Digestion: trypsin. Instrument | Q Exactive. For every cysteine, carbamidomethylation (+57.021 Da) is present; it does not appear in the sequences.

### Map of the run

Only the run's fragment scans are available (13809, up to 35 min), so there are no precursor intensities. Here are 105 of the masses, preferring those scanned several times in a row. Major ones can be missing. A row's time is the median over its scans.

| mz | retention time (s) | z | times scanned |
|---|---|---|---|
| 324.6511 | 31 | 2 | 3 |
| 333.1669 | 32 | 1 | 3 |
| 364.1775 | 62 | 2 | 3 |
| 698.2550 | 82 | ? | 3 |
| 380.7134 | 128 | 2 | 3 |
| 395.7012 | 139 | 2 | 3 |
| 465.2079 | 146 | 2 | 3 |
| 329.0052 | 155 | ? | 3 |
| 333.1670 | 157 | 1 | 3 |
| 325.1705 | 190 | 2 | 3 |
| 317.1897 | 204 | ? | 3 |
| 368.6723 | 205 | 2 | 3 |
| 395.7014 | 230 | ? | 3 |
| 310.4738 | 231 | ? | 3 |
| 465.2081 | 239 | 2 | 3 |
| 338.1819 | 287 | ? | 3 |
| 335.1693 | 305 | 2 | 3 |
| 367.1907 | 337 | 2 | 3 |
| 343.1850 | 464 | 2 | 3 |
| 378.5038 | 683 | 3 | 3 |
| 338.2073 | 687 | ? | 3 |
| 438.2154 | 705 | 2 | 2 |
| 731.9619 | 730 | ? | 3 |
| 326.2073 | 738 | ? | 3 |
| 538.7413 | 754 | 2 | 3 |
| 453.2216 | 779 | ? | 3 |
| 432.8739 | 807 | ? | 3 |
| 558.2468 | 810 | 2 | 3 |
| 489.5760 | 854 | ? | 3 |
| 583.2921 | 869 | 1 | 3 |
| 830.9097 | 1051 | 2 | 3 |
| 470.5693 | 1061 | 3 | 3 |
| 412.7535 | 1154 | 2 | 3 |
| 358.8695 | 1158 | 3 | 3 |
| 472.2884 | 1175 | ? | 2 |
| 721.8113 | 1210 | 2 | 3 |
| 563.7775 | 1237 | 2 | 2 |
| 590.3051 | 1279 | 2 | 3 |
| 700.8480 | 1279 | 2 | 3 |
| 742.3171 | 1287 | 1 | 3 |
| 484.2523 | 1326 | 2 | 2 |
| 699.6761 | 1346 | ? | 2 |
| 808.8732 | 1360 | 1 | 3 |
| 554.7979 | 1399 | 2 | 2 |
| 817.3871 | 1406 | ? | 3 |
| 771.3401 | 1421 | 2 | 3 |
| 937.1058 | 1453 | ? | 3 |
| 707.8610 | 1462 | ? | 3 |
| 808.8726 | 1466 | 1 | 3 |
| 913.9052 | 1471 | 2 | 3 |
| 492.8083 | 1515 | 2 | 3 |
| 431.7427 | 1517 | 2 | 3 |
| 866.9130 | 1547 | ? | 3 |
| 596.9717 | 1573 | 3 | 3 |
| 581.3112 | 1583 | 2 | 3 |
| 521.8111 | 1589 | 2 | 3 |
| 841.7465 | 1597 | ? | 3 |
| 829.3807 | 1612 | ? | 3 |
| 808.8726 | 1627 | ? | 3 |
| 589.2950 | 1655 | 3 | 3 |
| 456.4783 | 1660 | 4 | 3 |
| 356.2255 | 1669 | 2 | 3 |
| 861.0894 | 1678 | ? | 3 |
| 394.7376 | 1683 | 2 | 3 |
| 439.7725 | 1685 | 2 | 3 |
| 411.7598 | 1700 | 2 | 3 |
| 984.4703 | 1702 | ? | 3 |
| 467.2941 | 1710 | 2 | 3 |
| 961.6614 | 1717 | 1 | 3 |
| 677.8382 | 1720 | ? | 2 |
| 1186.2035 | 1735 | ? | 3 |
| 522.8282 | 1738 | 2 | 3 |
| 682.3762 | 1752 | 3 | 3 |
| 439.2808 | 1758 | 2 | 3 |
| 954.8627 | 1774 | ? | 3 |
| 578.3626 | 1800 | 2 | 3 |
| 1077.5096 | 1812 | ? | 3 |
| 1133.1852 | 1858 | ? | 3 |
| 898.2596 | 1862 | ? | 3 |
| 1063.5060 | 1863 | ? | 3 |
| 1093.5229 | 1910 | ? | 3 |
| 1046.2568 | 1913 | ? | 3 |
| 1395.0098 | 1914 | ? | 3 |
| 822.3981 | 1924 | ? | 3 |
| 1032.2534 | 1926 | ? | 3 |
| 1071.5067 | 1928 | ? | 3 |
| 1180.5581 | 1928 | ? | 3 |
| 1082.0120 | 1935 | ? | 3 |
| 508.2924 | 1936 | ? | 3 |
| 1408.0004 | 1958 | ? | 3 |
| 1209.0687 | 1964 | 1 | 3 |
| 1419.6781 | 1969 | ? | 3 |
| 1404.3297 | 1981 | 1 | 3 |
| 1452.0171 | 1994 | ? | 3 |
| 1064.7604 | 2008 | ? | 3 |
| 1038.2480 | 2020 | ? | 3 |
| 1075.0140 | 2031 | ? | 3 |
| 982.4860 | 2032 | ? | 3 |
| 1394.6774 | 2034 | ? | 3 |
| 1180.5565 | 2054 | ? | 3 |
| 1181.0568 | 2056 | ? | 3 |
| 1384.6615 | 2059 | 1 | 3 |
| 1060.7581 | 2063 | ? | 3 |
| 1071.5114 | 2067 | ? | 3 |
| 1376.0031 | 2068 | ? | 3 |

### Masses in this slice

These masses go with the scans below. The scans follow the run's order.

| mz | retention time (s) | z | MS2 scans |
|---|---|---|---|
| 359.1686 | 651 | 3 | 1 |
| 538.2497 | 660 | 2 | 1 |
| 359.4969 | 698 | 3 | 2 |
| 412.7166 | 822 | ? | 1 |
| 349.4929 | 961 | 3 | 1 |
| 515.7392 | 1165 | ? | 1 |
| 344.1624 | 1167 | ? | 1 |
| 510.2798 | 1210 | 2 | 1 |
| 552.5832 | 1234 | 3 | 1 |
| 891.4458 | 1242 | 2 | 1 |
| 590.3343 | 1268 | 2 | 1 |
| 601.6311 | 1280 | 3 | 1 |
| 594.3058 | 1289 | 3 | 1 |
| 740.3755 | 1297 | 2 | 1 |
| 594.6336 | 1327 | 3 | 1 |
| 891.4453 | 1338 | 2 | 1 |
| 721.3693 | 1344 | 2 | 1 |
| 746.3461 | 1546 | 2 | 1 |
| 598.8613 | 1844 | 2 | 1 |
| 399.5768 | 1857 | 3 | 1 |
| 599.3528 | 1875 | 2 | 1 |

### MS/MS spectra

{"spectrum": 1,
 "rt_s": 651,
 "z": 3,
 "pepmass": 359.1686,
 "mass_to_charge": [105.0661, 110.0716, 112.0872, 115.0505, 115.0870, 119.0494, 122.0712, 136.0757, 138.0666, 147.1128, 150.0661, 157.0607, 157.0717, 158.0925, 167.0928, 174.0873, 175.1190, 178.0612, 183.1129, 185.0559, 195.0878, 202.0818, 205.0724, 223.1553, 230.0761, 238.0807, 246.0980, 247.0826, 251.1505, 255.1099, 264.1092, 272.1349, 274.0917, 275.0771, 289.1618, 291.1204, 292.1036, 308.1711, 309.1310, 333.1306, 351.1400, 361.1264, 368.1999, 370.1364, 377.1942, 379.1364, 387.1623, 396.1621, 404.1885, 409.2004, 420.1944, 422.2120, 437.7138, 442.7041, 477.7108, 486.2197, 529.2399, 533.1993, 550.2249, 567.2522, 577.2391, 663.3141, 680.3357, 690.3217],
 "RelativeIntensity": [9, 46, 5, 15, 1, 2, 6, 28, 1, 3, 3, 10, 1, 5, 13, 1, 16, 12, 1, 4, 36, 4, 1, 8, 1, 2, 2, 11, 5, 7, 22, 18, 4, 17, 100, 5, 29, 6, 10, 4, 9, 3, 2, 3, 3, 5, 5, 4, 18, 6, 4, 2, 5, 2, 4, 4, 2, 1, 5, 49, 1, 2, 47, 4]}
Peaks accounted for: y1 +R (175.12) | y2 +N (289.16) | y3 +D (404.19) | y4 +Y (567.25) | y5 +I (680.34) | y6++ +H (409.20) | y7++ +G (437.71) | b2 +SN (202.08) | b4 +GH (396.16) | y1-NH3 (158.09) | y2-NH3 (272.13) | y3-NH3 (387.16) | y4-NH3 (550.22) | y5-NH3 (663.31) | y8-NH3++ (486.22) | b2-NH3 (185.06) | b4-NH3 (379.14) | a2 (174.09) | internal GH-CO (167.09) | internal GH (195.09) | internal HI-CO (223.16) | internal DN (230.08) | internal HI (251.15) | internal GHI (308.17) | internal NGH (309.13) | internal NGHI (422.21) | internal HIYD (529.24) | H immonium (110.07) | R-NH3 immonium (112.09) | Y immonium (136.08)
What it could be:
1. SNGHIYDNR [99%]

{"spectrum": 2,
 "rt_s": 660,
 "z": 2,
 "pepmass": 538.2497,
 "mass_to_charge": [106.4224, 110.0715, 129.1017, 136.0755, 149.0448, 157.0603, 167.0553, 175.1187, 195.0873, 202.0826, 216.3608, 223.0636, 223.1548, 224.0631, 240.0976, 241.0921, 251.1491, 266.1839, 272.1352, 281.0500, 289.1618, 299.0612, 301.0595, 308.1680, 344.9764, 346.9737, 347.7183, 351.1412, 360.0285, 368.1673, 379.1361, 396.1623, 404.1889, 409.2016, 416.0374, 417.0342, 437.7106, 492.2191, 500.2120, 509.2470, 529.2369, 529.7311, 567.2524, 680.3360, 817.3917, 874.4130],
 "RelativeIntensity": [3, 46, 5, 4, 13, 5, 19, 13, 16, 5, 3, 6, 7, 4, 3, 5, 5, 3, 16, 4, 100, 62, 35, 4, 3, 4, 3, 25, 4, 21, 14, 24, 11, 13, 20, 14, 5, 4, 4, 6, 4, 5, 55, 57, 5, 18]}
Same neutral mass as scan 1, in a different charge state and at about the same time. The peaks in common include scan 1's b4, y1, y2, y3, y4, y5, y6++ and y7++.
Peaks accounted for: y1 +R (175.12) | y2 +N (289.16) | y3 +D (404.19) | y4 +Y (567.25) | y5 +I (680.34) | y6 +H (817.39) | y6++ (409.20) | y7 +G (874.41) | y7++ (437.71) | b2 +SN (202.08) | b4 +GH (396.16) | b5 +I (509.25) | y2-NH3 (272.14) | b3-H2O (241.09) | b4-NH3 (379.14) | b5-NH3 (492.22) | a4 (368.17) | precursor-NH3++ (529.73) | internal GH (195.09) | internal HI-CO (223.15) | internal HI (251.15) | internal HIYD (529.24) | H immonium (110.07) | Y immonium (136.08)
What it could be:
1. SNGHIYDNR [99%]

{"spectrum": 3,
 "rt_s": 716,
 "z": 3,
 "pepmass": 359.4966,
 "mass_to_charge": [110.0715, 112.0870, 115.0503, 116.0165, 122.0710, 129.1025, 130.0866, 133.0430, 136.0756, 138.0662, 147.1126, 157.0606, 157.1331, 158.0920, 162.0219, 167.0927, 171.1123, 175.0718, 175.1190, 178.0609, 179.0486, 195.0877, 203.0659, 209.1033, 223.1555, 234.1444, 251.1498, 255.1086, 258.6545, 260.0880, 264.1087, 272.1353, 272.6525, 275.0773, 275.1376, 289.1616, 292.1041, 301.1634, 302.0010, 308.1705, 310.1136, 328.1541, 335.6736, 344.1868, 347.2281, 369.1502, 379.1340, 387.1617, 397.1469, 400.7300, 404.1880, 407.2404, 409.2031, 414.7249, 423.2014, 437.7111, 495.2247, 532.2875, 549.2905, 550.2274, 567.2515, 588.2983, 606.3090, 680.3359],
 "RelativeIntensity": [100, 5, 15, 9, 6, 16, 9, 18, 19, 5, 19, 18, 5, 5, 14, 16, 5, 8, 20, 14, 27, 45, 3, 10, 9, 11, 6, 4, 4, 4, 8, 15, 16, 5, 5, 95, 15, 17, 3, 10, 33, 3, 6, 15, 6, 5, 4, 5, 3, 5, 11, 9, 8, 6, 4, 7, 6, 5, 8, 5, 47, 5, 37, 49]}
Compared with scan 2, the neutral mass is about 0.98 Da heavier. Shared peaks include that scan's y1, y2, y3, y4, y5, y6++ and y7++. Shifted by that mass: that scan's b2 to 203.07, b4 to 397.15.
Peaks accounted for: y1 +R (175.12) | y2 +N (289.16) | y3 +D (404.19) | y4 +Y (567.25) | y5 +I (680.34) | y6++ +H (409.20) | y7++ +G (437.71) | y8++ +N[Deamidated] (495.22) | b2 +SN[Deamidated] (203.07) | b3 +G (260.09) | b4 +H (397.15) | y1-NH3 (158.09) | y2-NH3 (272.14) | y3-NH3 (387.16) | y4-NH3 (550.23) | b4-H2O (379.13) | a2 (175.07) | a4 (369.15) | internal GH-CO (167.09) | internal GH (195.09) | internal HI-CO (223.16) | internal HI (251.15) | internal GHI (308.17) | internal N[Deamidated]GH (310.11) | internal N[Deamidated]GHI (423.20) | H immonium (110.07) | R-NH3 immonium (112.09) | Y immonium (136.08)
What it could be:
1. SN[Deamidated]GHIYDNR [99%]

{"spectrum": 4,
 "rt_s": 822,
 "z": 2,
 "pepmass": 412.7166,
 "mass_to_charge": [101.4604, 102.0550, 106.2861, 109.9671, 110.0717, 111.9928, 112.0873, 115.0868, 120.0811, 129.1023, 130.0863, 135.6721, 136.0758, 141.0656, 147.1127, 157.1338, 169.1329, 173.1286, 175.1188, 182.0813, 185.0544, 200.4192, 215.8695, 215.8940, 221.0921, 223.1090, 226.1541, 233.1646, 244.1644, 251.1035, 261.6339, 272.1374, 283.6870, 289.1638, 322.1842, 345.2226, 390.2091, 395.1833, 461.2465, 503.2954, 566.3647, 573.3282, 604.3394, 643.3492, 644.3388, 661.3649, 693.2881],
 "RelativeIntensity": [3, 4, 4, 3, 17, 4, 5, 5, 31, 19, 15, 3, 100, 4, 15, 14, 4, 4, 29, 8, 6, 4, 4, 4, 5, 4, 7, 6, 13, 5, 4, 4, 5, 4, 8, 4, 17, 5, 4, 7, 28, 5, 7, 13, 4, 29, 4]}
Peaks accounted for: y1 +R (175.12) | y2 +N (289.16) | y3 +T (390.21) | y4 +L (503.30) | y5 +T (604.34) | y6 +G (661.36) | b2 +YG (221.09) | y2-NH3 (272.14) | y6-H2O (643.35) | y6-NH3 (644.34) | y6-H2O++ (322.18) | R-NH3 immonium (112.09) | Y immonium (136.08)
What it could be:
1. YGTLTNR [95%]

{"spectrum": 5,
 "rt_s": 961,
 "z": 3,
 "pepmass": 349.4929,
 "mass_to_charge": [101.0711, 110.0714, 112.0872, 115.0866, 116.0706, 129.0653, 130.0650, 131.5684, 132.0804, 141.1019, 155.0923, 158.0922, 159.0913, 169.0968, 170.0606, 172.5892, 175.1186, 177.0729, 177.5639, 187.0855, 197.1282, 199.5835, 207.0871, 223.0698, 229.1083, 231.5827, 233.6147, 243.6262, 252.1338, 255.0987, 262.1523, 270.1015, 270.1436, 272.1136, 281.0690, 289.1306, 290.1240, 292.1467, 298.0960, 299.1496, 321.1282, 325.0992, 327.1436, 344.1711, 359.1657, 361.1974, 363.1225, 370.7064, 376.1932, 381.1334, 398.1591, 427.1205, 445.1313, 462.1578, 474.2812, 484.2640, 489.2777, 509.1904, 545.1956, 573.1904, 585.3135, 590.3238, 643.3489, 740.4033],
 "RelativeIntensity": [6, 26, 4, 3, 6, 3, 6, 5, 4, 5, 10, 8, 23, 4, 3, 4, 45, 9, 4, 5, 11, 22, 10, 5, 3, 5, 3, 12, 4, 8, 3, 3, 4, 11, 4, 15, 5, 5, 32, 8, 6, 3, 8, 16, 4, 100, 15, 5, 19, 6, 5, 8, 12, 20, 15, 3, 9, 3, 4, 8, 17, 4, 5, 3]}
Peaks accounted for: y1 +R (175.12) | y2 +W (361.20) | y3 +L (474.28) | b2 +HC (298.10) | b3 +M[Oxidation] (445.13) | b3++ (223.07) | b4 +Q (573.19) | y1-NH3 (158.09) | y2-NH3 (344.17) | y2-NH3++ (172.59) | y4-NH3 (585.31) | b3-CH4SO (381.13) | b3-H2O (427.12) | b4-CH4SO (509.19) | a2 (270.10) | a4 (545.20) | Q immonium (101.07) | H immonium (110.07) | R-NH3 immonium (112.09) | W immonium (159.09)
What it could be:
1. HCM[Oxidation]QLWR [99%]

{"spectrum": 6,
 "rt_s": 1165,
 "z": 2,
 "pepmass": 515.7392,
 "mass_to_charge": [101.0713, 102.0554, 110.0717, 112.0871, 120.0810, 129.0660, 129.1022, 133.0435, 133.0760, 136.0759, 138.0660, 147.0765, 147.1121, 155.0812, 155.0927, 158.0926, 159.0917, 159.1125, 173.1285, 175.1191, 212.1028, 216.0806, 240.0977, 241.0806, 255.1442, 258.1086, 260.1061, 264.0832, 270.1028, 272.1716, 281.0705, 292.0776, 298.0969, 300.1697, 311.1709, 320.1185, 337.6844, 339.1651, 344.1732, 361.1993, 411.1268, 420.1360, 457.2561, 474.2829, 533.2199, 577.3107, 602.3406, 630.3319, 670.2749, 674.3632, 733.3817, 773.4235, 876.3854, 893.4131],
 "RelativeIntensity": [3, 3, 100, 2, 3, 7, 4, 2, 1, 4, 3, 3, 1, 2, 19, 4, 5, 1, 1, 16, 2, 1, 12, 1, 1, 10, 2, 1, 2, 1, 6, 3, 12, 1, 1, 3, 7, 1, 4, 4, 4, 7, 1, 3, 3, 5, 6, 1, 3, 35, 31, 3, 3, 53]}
Compared with scan 5, this peptide measures about 15.99 Da lighter. Recurring here: that scan's b2, y1, y2 and y3.
Peaks accounted for: y1 +R (175.12) | y2 +W (361.20) | y3 +L (474.28) | y4 +Q (602.34) | y5 +M (733.38) | y6 +C (893.41) | b2 +HC (298.10) | b5 +MQL (670.27) | y1-NH3 (158.09) | y2-NH3 (344.17) | y3-NH3 (457.26) | y6-NH3 (876.39) | b3-H2O (411.13) | a2 (270.10) | internal MQ (260.11) | internal CM-CO (264.08) | internal CM (292.08) | internal LW (300.17) | internal CMQ (420.14) | internal CMQL (533.22) | Q immonium (101.07) | H immonium (110.07) | R-NH3 immonium (112.09) | C(cam) immonium (133.04) | W immonium (159.09)
What it could be:
1. HCMQLWR [99%]

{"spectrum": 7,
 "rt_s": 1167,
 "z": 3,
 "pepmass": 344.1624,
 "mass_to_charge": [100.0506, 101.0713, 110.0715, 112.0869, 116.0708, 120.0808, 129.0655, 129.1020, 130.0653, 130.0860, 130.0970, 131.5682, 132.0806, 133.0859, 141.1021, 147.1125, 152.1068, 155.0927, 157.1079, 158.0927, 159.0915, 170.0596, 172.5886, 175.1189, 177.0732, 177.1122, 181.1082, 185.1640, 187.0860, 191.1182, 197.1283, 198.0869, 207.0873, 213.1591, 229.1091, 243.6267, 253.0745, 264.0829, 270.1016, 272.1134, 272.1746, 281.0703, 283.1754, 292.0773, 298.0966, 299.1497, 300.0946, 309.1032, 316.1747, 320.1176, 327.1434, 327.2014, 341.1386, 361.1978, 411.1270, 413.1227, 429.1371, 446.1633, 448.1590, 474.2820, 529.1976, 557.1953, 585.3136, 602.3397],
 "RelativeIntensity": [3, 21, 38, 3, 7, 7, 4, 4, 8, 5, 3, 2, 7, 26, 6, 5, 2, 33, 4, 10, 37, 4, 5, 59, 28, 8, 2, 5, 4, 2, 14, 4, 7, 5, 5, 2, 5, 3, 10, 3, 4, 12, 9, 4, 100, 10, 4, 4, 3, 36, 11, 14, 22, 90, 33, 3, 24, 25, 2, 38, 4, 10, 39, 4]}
The same neutral mass as scan 6, at another charge and at about the same time. Shared peaks include that scan's b2, y1, y2, y3 and y4.
Peaks accounted for: y1 +R (175.12) | y2 +W (361.20) | y3 +L (474.28) | y4 +Q (602.34) | b2 +HC (298.10) | b3 +M (429.14) | b4 +Q (557.20) | y1-H2O (157.11) | y1-NH3 (158.09) | y2-NH3++ (172.59) | y4-NH3 (585.31) | b3-H2O (411.13) | a2 (270.10) | a4 (529.20) | internal CM-CO (264.08) | internal CM (292.08) | Q immonium (101.07) | H immonium (110.07) | R-NH3 immonium (112.09) | W immonium (159.09)
What it could be:
1. HCMQLWR [98%]

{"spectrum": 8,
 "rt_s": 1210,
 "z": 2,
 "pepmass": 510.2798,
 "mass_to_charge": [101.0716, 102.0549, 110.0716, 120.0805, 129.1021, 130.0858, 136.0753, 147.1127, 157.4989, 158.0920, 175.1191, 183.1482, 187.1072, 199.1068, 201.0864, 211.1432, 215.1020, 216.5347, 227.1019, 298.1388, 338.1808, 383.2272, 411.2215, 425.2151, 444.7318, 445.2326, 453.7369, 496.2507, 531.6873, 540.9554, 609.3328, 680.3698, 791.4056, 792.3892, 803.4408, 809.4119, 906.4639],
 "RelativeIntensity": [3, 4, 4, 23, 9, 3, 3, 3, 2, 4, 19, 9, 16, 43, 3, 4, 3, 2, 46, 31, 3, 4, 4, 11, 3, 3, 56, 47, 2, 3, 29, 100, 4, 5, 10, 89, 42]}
Peaks accounted for: y1 +R (175.12) | y2 +Y (338.18) | y3 +S (425.22) | y4 +A (496.25) | y5 +I (609.33) | y6 +A (680.37) | y7 +E (809.41) | y8 +P (906.46) | y8++ (453.74) | b2 +IP (211.14) | b4 +EA (411.22) | y1-NH3 (158.09) | y7-H2O (791.41) | y7-NH3 (792.39) | y8-H2O++ (444.73) | a2 (183.15) | a4 (383.23) | internal PE-CO (199.11) | internal EA (201.09) | internal PE (227.10) | internal PEA (298.14) | E immonium (102.05) | Y immonium (136.08)
What it could be:
1. IPEAIASYR [99%]

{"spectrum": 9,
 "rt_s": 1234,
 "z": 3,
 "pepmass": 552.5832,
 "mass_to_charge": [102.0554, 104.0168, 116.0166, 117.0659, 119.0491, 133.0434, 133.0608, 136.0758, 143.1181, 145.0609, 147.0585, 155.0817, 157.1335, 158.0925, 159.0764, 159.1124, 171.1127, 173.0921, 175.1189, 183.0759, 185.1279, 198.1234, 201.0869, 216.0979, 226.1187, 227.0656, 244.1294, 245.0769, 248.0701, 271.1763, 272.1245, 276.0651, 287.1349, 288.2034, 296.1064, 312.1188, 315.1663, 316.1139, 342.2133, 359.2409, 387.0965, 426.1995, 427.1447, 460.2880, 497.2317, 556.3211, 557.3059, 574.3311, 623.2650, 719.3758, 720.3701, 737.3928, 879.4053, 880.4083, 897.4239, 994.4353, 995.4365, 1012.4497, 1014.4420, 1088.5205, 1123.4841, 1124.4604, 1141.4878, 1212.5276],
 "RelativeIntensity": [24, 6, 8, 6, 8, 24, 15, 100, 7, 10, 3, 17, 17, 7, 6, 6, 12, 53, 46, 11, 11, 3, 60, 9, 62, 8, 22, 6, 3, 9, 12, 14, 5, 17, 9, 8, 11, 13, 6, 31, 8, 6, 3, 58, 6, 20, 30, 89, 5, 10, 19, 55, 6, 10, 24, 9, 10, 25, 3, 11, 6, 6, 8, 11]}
Peaks accounted for: y1 +R (175.12) | y2 +L (288.20) | y3 +A (359.24) | y4 +T (460.29) | y5 +N (574.33) | y6 +Y (737.39) | y7 +C (897.42) | y8 +D (1012.45) | y9 +E (1141.49) | y10 +A (1212.53) | b2 +GS (145.06) | b3 +V (244.13) | b4 +A (315.17) | y1-NH3 (158.09) | y2-NH3 (271.18) | y3-NH3 (342.21) | y5-H2O (556.32) | y5-NH3 (557.31) | y6-NH3 (720.37) | y8-H2O (994.44) | y9-H2O (1123.48) | y9-NH3 (1124.46) | b3-H2O (226.12) | b5-H2O (426.20) | b6-H2O (497.23) | a2 (117.07) | internal VA-CO (143.12) | internal TA-H2O (155.08) | internal AL-CO (157.13) | internal VA (171.11) | internal TA (173.09) | internal AE-H2O (183.08) | internal AL (185.13) | internal AE (201.09) | internal NT (216.10) | internal ED-H2O (227.07) | internal ED (245.08) | internal DC-CO (248.07) | internal AEA (272.12) | internal DC (276.07) | internal NTA (287.13) | internal AED (316.11) | E immonium (102.06) | C(cam) immonium (133.04) | Y immonium (136.08) | y8-H2O isotope (995.44)
What it could be:
1. GSVAEAEDCYNTALR [99%]

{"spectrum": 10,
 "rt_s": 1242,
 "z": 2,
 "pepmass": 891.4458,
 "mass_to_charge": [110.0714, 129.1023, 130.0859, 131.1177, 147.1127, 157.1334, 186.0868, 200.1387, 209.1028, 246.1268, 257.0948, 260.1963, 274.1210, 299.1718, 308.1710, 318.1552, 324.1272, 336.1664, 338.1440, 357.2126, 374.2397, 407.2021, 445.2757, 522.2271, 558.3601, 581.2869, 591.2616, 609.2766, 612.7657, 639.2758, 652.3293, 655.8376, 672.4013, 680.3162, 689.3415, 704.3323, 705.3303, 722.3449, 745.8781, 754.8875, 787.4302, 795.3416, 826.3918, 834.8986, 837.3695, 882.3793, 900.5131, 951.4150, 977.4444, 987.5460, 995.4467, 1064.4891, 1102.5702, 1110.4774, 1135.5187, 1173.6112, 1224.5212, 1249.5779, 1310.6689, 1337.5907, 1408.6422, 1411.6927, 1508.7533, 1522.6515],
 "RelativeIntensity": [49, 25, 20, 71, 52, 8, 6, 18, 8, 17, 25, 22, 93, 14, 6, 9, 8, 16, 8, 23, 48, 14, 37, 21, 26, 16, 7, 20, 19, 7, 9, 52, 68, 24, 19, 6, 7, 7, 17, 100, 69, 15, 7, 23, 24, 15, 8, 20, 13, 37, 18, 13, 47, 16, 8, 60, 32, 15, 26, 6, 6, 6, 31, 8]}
Peaks accounted for: y1 +K (147.11) | y2 +I (260.20) | y3 +N (374.24) | y4 +A (445.28) | y5 +L (558.36) | y6 +N (672.40) | y7 +N[Deamidated] (787.43) | y8 +L (900.51) | y9 +S (987.55) | y10 +D (1102.57) | y11 +A (1173.61) | y12 +H (1310.67) | y12++ (655.84) | y13 +T (1411.69) | y14 +P (1508.75) | y14++ (754.89) | y15++ +C (834.90) | b2 +LC (274.12) | b5 +PTH (609.28) | b6 +A (680.32) | b7 +D (795.34) | b8 +S (882.38) | b9 +L (995.45) | b10 +N[Deamidated] (1110.48) | b11 +N (1224.52) | b11++ (612.77) | b12 +L (1337.59) | b13 +A (1408.64) | y1-H2O (129.10) | y1-NH3 (130.09) | y3-NH3 (357.21) | y14-H2O++ (745.88) | y15-NH3++ (826.39) | b5-H2O (591.26) | b9-H2O (977.44) | a2 (246.13) | a5 (581.29) | internal AN (186.09) | internal HA (209.10) | internal NLA (299.17) | internal PTH-H2O (318.16) | internal HAD (324.13) | internal PTH (336.17) | internal PTHA (407.20) | internal PTHAD (522.23) | H immonium (110.07)
What it could be:
1. LCPTHADSLN[Deamidated]NLANIK [95%]

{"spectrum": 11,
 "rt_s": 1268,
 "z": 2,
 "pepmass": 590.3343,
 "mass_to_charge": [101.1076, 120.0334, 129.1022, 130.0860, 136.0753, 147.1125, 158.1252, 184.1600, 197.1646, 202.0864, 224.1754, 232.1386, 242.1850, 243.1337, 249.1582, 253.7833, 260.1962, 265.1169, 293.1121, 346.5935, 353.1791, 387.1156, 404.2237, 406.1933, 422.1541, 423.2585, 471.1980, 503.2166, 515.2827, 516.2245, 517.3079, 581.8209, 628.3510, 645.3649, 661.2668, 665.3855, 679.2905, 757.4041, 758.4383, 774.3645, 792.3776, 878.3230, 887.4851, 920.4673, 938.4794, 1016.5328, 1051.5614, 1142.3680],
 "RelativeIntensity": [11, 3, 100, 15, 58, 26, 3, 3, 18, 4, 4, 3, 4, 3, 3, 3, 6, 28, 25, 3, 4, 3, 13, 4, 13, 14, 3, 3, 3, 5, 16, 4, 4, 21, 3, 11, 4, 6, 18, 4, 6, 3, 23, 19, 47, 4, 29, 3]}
Peaks accounted for: y1 +K (147.11) | y2 +L (260.20) | y3 +Y (423.26) | y5 +LE (665.39) | y8 +GTD (938.48) | y9 +L (1051.56) | b2 +KL (242.19) | b5 +GTD (515.28) | b7 +LE (757.40) | b8 +Y (920.47) | y1-H2O (129.10) | y1-NH3 (130.09) | b2-H2O (224.18) | b9-NH3 (1016.53) | a1 (101.11) | precursor-NH3++ (581.82) | internal LE (243.13) | internal EY-CO (265.12) | internal EY (293.11) | internal LEY (406.19) | Y immonium (136.08)
What it could be:
1. KLGTDLEYLK [99%]

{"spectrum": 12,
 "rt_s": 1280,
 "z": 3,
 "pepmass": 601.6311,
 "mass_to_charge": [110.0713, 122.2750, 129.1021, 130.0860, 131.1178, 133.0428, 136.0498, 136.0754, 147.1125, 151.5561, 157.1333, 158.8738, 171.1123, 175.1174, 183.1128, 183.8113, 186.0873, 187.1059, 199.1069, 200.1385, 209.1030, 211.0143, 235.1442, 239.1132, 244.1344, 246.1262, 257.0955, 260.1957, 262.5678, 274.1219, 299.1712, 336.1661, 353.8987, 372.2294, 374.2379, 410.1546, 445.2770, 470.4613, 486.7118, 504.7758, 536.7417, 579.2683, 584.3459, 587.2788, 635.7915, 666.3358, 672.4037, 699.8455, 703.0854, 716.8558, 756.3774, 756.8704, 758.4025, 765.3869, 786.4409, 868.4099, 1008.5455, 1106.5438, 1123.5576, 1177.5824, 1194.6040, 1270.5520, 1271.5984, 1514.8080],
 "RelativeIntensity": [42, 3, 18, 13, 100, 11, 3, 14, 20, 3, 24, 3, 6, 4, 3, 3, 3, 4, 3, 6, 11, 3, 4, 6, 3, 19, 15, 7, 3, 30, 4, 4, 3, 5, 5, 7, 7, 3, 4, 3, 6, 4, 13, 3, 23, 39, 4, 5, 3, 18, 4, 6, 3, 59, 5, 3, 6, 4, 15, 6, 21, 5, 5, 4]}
Peaks accounted for: no assignments
What it could be: unidentified

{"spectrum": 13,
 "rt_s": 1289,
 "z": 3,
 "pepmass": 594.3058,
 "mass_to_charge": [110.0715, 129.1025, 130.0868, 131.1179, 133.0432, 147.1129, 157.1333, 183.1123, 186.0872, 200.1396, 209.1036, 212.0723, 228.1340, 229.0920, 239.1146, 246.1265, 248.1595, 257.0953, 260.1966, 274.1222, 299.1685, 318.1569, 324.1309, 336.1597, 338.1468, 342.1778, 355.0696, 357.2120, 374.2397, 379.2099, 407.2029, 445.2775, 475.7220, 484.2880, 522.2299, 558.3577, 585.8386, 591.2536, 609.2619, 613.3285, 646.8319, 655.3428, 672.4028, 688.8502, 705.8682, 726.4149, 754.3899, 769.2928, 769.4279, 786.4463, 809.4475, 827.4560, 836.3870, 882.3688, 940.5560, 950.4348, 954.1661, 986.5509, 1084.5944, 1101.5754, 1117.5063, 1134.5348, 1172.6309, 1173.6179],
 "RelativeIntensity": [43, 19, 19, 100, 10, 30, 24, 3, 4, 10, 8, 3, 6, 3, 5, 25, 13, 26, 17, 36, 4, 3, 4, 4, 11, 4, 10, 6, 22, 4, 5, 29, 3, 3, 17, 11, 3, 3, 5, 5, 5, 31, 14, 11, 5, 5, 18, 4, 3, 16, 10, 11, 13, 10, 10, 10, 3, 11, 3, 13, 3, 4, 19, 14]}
Against scan 10, the neutral mass is about 0.98 Da lighter. Recurring here: that scan's b2, b8, y1, y2, y3, y4, y5 and y6. Moved by the same mass, divided by the ion's charge: scan 10's y7 to 786.45, y9 to 986.55, y10 to 1101.58, y11 to 1172.63, y12++ to 655.34.
Peaks accounted for: y1 +K (147.11) | y2 +I (260.20) | y3 +N (374.24) | y4 +A (445.28) | y5 +L (558.36) | y6 +N (672.40) | y7 +N (786.45) | y9 +SL (986.55) | y10 +D (1101.58) | y11 +A (1172.63) | y12++ +H (655.34) | y13++ +T (705.87) | y14++ +P (754.39) | b2 +LC (274.12) | b8 (882.37) | y1-H2O (129.10) | y1-NH3 (130.09) | y3-NH3 (357.21) | y7-NH3 (769.43) | y12-NH3++ (646.83) | a2 (246.13) | internal AN (186.09) | internal LN-CO (200.14) | internal HA (209.10) | internal LN (228.13) | internal NN (229.09) | internal TH (239.11) | internal NLA (299.17) | internal HAD (324.13) | internal LNN (342.18) | internal PTHA (407.20) | internal PTHAD (522.23) | internal PTHADS (609.26) | H immonium (110.07) | C(cam) immonium (133.04)
What it could be:
1. LCPTHADSLNNLANIK [99%]

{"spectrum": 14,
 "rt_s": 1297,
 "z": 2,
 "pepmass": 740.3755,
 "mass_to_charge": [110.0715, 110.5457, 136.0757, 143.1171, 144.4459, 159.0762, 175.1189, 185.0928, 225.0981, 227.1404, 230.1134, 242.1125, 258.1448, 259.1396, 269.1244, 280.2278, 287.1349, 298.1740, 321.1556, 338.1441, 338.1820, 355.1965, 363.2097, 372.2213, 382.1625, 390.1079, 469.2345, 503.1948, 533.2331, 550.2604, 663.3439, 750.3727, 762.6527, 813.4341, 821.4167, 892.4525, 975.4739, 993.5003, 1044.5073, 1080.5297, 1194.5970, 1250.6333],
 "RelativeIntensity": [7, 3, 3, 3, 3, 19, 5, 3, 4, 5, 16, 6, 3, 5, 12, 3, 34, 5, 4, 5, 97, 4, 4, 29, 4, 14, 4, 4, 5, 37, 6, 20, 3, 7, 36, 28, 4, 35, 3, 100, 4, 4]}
Peaks accounted for: y1 +R (175.12) | y2 +Y (338.18) | y4 +PD (550.26) | y5 +I (663.34) | y6 +S (750.37) | y7 +A (821.42) | y8 +A (892.45) | y9 +T (993.50) | y10 +S (1080.53) | y12 +GI (1250.63) | b2 +TG (159.08) | b3 +A (230.11) | b4 +G (287.13) | y2-NH3 (321.16) | y4-NH3 (533.23) | b4-H2O (269.12) | a4 (259.14) | internal GIS (258.14) | internal SIP (298.17) | Y immonium (136.08)
What it could be:
1. TGAGISTAASIPDYR [99%]

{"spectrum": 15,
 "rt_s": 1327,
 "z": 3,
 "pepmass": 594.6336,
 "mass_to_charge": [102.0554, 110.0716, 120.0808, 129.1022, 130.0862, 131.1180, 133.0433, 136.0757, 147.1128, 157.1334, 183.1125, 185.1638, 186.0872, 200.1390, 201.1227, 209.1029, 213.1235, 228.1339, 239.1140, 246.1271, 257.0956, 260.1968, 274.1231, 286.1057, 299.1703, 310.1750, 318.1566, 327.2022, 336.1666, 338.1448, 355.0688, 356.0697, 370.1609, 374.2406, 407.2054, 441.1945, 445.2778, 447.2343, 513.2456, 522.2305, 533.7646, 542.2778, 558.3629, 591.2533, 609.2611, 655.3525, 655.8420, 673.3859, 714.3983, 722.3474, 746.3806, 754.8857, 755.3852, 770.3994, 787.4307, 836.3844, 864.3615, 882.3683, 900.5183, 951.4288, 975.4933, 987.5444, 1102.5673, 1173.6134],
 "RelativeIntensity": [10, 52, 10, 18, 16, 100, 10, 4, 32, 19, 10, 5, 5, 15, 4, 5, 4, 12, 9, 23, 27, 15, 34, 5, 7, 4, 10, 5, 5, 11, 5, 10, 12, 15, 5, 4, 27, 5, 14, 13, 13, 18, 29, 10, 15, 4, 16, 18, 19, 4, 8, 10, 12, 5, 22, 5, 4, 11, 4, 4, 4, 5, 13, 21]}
Same neutral mass as scan 10, at another charge. A modification may sit on another residue here, which would move the fragments between the two sites. The peaks in common include that scan's y5, y7, y8, y9, y10, y11, y12++ and y14++.
Peaks accounted for: y1 +K (147.11) | y2 +I (260.20) | y3 +N (374.24) | y4 +A (445.28) | y5 +L (558.36) | y6 +N[Deamidated] (673.39) | y7 +N (787.43) | y8 +L (900.52) | y9 +S (987.54) | y10 +D (1102.57) | y11 +A (1173.61) | y12++ +H (655.84) | y14++ +PT (754.89) | b2 +LC (274.12) | b8 (882.37) | y1-H2O (129.10) | y1-NH3 (130.09) | y7-NH3 (770.40) | y14-NH3++ (746.38) | b8-H2O (864.36) | a2 (246.13) | internal SL-H2O (183.11) | internal AN (186.09) | internal LN-CO (200.14) | internal SL (201.12) | internal HA (209.10) | internal LN (228.13) | internal TH (239.11) | internal LAN (299.17) | internal PTH-H2O (318.16) | internal PTH (336.17) | internal PTHA (407.21) | internal PTHAD (522.23) | internal PTHADS (609.26) | H immonium (110.07) | C(cam) immonium (133.04) | y14++ isotope (755.39)
What it could be:
1. LCPTHADSLNN[Deamidated]LANIK [95%]

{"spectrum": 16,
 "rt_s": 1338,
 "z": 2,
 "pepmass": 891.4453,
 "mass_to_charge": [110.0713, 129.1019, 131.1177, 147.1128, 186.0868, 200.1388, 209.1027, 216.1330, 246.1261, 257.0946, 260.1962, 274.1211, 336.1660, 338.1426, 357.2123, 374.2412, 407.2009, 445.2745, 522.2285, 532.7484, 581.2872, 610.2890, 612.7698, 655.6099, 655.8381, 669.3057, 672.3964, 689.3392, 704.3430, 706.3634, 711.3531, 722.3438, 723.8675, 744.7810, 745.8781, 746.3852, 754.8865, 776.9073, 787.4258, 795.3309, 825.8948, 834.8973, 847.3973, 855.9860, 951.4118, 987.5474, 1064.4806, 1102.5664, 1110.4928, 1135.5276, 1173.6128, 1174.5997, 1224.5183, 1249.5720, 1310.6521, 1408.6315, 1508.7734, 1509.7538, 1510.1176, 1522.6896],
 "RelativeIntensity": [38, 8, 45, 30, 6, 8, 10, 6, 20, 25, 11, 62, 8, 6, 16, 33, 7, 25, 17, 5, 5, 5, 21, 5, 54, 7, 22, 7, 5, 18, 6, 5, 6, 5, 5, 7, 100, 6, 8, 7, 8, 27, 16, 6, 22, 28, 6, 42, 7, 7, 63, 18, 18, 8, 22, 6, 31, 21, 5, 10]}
Same precursor as scan 10, but 2 min later. Recurring here: scan 10's y9, y10, y11, y12, y12++, y14, y14++ and y15++.
Peaks accounted for: y1 +K (147.11) | y2 +I (260.20) | y3 +N (374.24) | y4 +A (445.27) | y6 +NL (672.40) | y7 +N[Deamidated] (787.43) | y9 +SL (987.55) | y10 +D (1102.57) | y11 +A (1173.61) | y12 +H (1310.65) | y12++ (655.84) | y13++ +T (706.36) | y14 +P (1508.77) | y14++ (754.89) | y15++ +C (834.90) | b2 +LC (274.12) | b7 (795.33) | b10 +SLN[Deamidated] (1110.49) | b11 +N (1224.52) | b11++ (612.77) | b12++ +L (669.31) | b13 +A (1408.63) | b14 +N (1522.69) | y1-H2O (129.10) | y3-NH3 (357.21) | y14-H2O++ (745.88) | y14-NH3++ (746.39) | y15-H2O++ (825.89) | a2 (246.13) | internal AN (186.09) | internal HA (209.10) | internal PTH (336.17) | internal PTHA (407.20) | internal PTHAD (522.23) | H immonium (110.07)
What it could be:
1. LCPTHADSLN[Deamidated]NLANIK [95%]

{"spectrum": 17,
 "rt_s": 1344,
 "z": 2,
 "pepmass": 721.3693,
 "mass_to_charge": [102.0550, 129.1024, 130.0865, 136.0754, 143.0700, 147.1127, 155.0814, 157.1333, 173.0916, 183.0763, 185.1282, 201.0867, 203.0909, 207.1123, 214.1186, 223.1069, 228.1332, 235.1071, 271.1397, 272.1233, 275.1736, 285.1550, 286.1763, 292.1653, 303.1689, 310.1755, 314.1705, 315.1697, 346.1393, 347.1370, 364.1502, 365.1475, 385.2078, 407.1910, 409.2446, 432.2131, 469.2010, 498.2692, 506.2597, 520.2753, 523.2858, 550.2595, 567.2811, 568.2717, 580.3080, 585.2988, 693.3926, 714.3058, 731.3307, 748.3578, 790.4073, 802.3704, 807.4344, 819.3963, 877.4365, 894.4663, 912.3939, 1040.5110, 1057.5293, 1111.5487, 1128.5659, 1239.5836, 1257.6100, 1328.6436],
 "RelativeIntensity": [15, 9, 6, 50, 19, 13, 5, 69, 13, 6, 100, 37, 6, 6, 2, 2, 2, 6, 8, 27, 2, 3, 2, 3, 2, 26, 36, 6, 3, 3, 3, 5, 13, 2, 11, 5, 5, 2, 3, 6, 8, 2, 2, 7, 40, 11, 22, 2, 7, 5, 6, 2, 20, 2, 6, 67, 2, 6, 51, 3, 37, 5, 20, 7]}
Peaks accounted for: y1 +K (147.11) | y2 +Y (310.18) | y3 +V (409.24) | y4 +N (523.29) | y5 +G (580.31) | y6 +L (693.39) | y7 +N (807.43) | y8 +S (894.47) | y9 +Y (1057.53) | y10 +A (1128.57) | y11 +E (1257.61) | y12 +A (1328.64) | b2 +LA (185.13) | b3 +E (314.17) | b4 +A (385.21) | y1-H2O (129.10) | y1-NH3 (130.09) | y2-H2O (292.17) | y4-NH3 (506.26) | y7-NH3 (790.41) | y8-NH3 (877.44) | y9-NH3 (1040.51) | y10-NH3 (1111.55) | b7-H2O (731.33) | a2 (157.13) | a3 (286.18) | internal AE-CO (173.09) | internal AE-H2O (183.08) | internal AE (201.09) | internal AY-CO (207.11) | internal NV (214.12) | internal NL (228.13) | internal AY (235.11) | internal GNV (271.14) | internal AEA (272.12) | internal NLG (285.16) | internal EAY-H2O (346.14) | internal YSN-H2O (347.14) | internal EAY (364.15) | internal YSN (365.15) | E immonium (102.06) | Y immonium (136.08)
What it could be:
1. LAEAYSNLGNVYK [99%]

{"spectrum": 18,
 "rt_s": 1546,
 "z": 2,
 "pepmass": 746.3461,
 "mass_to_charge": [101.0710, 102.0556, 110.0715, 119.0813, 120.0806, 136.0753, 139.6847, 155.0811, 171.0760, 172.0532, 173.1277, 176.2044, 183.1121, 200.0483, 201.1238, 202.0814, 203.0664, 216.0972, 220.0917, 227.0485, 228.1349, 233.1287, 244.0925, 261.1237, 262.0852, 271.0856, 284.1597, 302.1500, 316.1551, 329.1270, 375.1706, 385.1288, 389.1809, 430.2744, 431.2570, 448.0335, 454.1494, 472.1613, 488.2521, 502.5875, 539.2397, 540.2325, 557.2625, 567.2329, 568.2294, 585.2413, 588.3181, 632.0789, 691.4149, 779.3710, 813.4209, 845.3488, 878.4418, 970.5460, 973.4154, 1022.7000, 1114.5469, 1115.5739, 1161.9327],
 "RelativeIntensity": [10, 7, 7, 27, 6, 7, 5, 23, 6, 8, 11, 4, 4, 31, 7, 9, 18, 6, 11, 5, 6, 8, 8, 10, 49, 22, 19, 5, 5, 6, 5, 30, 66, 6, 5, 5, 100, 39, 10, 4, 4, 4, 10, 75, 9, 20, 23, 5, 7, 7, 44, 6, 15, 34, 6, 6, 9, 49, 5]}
Peaks accounted for: no assignments
What it could be: unknown

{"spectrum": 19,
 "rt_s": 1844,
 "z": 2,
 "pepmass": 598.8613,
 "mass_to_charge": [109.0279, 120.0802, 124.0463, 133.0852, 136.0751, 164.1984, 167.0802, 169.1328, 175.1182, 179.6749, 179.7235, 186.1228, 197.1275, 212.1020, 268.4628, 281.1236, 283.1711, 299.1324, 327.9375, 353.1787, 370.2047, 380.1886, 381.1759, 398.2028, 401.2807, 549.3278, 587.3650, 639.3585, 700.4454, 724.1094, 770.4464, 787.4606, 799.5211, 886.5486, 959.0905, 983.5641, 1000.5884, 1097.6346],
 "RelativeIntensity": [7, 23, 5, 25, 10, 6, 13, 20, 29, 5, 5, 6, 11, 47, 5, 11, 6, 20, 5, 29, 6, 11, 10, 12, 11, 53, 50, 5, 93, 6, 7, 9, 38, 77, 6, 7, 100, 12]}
Peaks accounted for: y1 +R (175.12) | y3 +LL (401.28) | y4 +W (587.37) | y5 +L (700.45) | y6 +V (799.52) | y7 +S (886.55) | y8 +N (1000.59) | y9 +P (1097.63) | y9++ (549.33) | b2 +VP (197.13) | b4 +NS (398.20) | y8-NH3 (983.56) | b4-H2O (380.19) | b4-NH3 (381.18) | a2 (169.13) | a3 (283.17) | a4 (370.20) | internal PN (212.10) | internal PNS-H2O (281.12) | internal PNS (299.13)
What it could be:
1. VPNSVLWLLR [99%]

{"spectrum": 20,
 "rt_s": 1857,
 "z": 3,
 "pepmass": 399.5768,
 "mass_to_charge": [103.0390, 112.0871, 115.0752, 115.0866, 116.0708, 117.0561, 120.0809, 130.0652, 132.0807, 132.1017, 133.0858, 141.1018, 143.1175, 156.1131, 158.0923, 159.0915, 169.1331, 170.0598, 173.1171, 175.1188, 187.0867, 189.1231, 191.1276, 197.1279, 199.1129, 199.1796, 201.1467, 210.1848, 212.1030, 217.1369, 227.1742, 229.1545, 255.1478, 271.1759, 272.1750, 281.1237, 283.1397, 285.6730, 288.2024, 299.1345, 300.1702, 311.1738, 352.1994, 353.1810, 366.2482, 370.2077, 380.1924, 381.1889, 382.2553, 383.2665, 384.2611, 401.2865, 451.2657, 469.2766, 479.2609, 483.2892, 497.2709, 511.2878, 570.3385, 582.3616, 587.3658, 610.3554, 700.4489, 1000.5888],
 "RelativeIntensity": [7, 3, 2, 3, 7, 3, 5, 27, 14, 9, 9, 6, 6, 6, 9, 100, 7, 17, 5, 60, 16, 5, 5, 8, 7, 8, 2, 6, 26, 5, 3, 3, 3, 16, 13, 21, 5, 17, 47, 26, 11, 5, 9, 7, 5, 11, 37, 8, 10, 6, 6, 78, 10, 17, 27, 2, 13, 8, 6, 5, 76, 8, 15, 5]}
The same neutral mass as scan 19, at another charge and at about the same time. Shared peaks include scan 19's b2, y1, y3, y4, y5 and y8.
Peaks accounted for: y1 +R (175.12) | y2 +L (288.20) | y3 +L (401.29) | y3++ (201.15) | y4 +W (587.37) | y5 +L (700.45) | y8 +NSV (1000.59) | b2 +VP (197.13) | b3 +N (311.17) | b5 +SV (497.27) | b6 +L (610.36) | y1-NH3 (158.09) | y2-NH3 (271.18) | y3-NH3 (384.26) | y4-NH3 (570.34) | y4-NH3++ (285.67) | b4-H2O (380.19) | b5-H2O (479.26) | a2 (169.13) | a5 (469.28) | a6 (582.36) | internal LL-CO (199.18) | internal PN (212.10) | internal LL (227.17) | internal LW-CO (272.18) | internal PNS-H2O (281.12) | internal PNS (299.13) | internal LW (300.17) | internal PNSVL (511.29) | R-NH3 immonium (112.09) | W immonium (159.09)
What it could be:
1. VPNSVLWLLR [99%]

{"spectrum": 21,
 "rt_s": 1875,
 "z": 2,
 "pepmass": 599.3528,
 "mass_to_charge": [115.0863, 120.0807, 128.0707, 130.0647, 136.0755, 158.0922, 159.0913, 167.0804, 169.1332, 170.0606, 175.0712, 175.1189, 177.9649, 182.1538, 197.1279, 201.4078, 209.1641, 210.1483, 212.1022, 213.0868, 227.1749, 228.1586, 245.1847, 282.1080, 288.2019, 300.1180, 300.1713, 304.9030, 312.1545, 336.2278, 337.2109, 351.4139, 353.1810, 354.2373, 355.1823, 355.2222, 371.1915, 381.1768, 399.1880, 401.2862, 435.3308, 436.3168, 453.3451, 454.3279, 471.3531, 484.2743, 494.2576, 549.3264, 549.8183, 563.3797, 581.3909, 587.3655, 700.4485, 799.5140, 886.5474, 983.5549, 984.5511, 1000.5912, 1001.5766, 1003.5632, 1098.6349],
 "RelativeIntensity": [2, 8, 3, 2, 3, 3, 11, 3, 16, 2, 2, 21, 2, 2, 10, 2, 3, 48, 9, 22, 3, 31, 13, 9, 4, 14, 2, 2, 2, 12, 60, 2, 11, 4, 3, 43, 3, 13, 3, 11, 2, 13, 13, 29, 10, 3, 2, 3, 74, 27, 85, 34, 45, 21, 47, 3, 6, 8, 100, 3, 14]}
Relative to scan 20, the neutral mass is about 0.98 Da heavier. The peaks in common include scan 20's b2, y1, y2, y3, y4 and y5. Shifted by that mass: that scan's b3 to 312.15, y8 to 1001.58.
Peaks accounted for: y1 +R (175.12) | y2 +L (288.20) | y3 +L (401.29) | y4 +W (587.37) | y5 +L (700.45) | y6 +V (799.51) | y7 +S (886.55) | y8 +N[Deamidated] (1001.58) | y9 +P (1098.63) | y9++ (549.82) | b2 +VP (197.13) | b3 +N[Deamidated] (312.15) | b4 +S (399.19) | y1-NH3 (158.09) | y8-NH3 (984.55) | b4-H2O (381.18) | a2 (169.13) | a4 (371.19) | internal PN[Deamidated] (213.09) | internal LL (227.17) | internal PN[Deamidated]S-H2O (282.11) | internal PN[Deamidated]S (300.12) | internal LW (300.17) | W immonium (159.09)
What it could be:
1. VPN[Deamidated]SVLWLLR [99%]

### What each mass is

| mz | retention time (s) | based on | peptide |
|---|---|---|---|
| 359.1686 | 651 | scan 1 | SNGHIYDNR |
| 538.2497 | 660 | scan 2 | SNGHIYDNR |
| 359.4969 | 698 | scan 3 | SN[Deamidated]GHIYDNR |
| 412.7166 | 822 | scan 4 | YGTLTNR |
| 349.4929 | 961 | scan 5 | HCM[Oxidation]QLWR |
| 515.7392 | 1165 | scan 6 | HCMQLWR |
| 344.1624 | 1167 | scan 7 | HCMQLWR |
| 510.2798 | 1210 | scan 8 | IPEAIASYR |
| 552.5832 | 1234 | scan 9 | GSVAEAEDCYNTALR |
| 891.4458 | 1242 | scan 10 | LCPTHADSLN[Deamidated]NLANIK |
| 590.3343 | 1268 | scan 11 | KLGTDLEYLK |
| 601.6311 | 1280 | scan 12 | no label |
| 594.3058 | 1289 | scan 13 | LCPTHADSLNNLANIK |
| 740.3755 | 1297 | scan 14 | TGAGISTAASIPDYR |
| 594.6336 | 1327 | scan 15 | LCPTHADSLNN[Deamidated]LANIK |
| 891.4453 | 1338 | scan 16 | LCPTHADSLN[Deamidated]NLANIK |
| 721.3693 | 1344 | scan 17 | LAEAYSNLGNVYK |
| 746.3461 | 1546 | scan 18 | no label |
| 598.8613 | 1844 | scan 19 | VPNSVLWLLR |
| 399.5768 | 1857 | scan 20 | VPNSVLWLLR |
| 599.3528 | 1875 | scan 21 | VPN[Deamidated]SVLWLLR |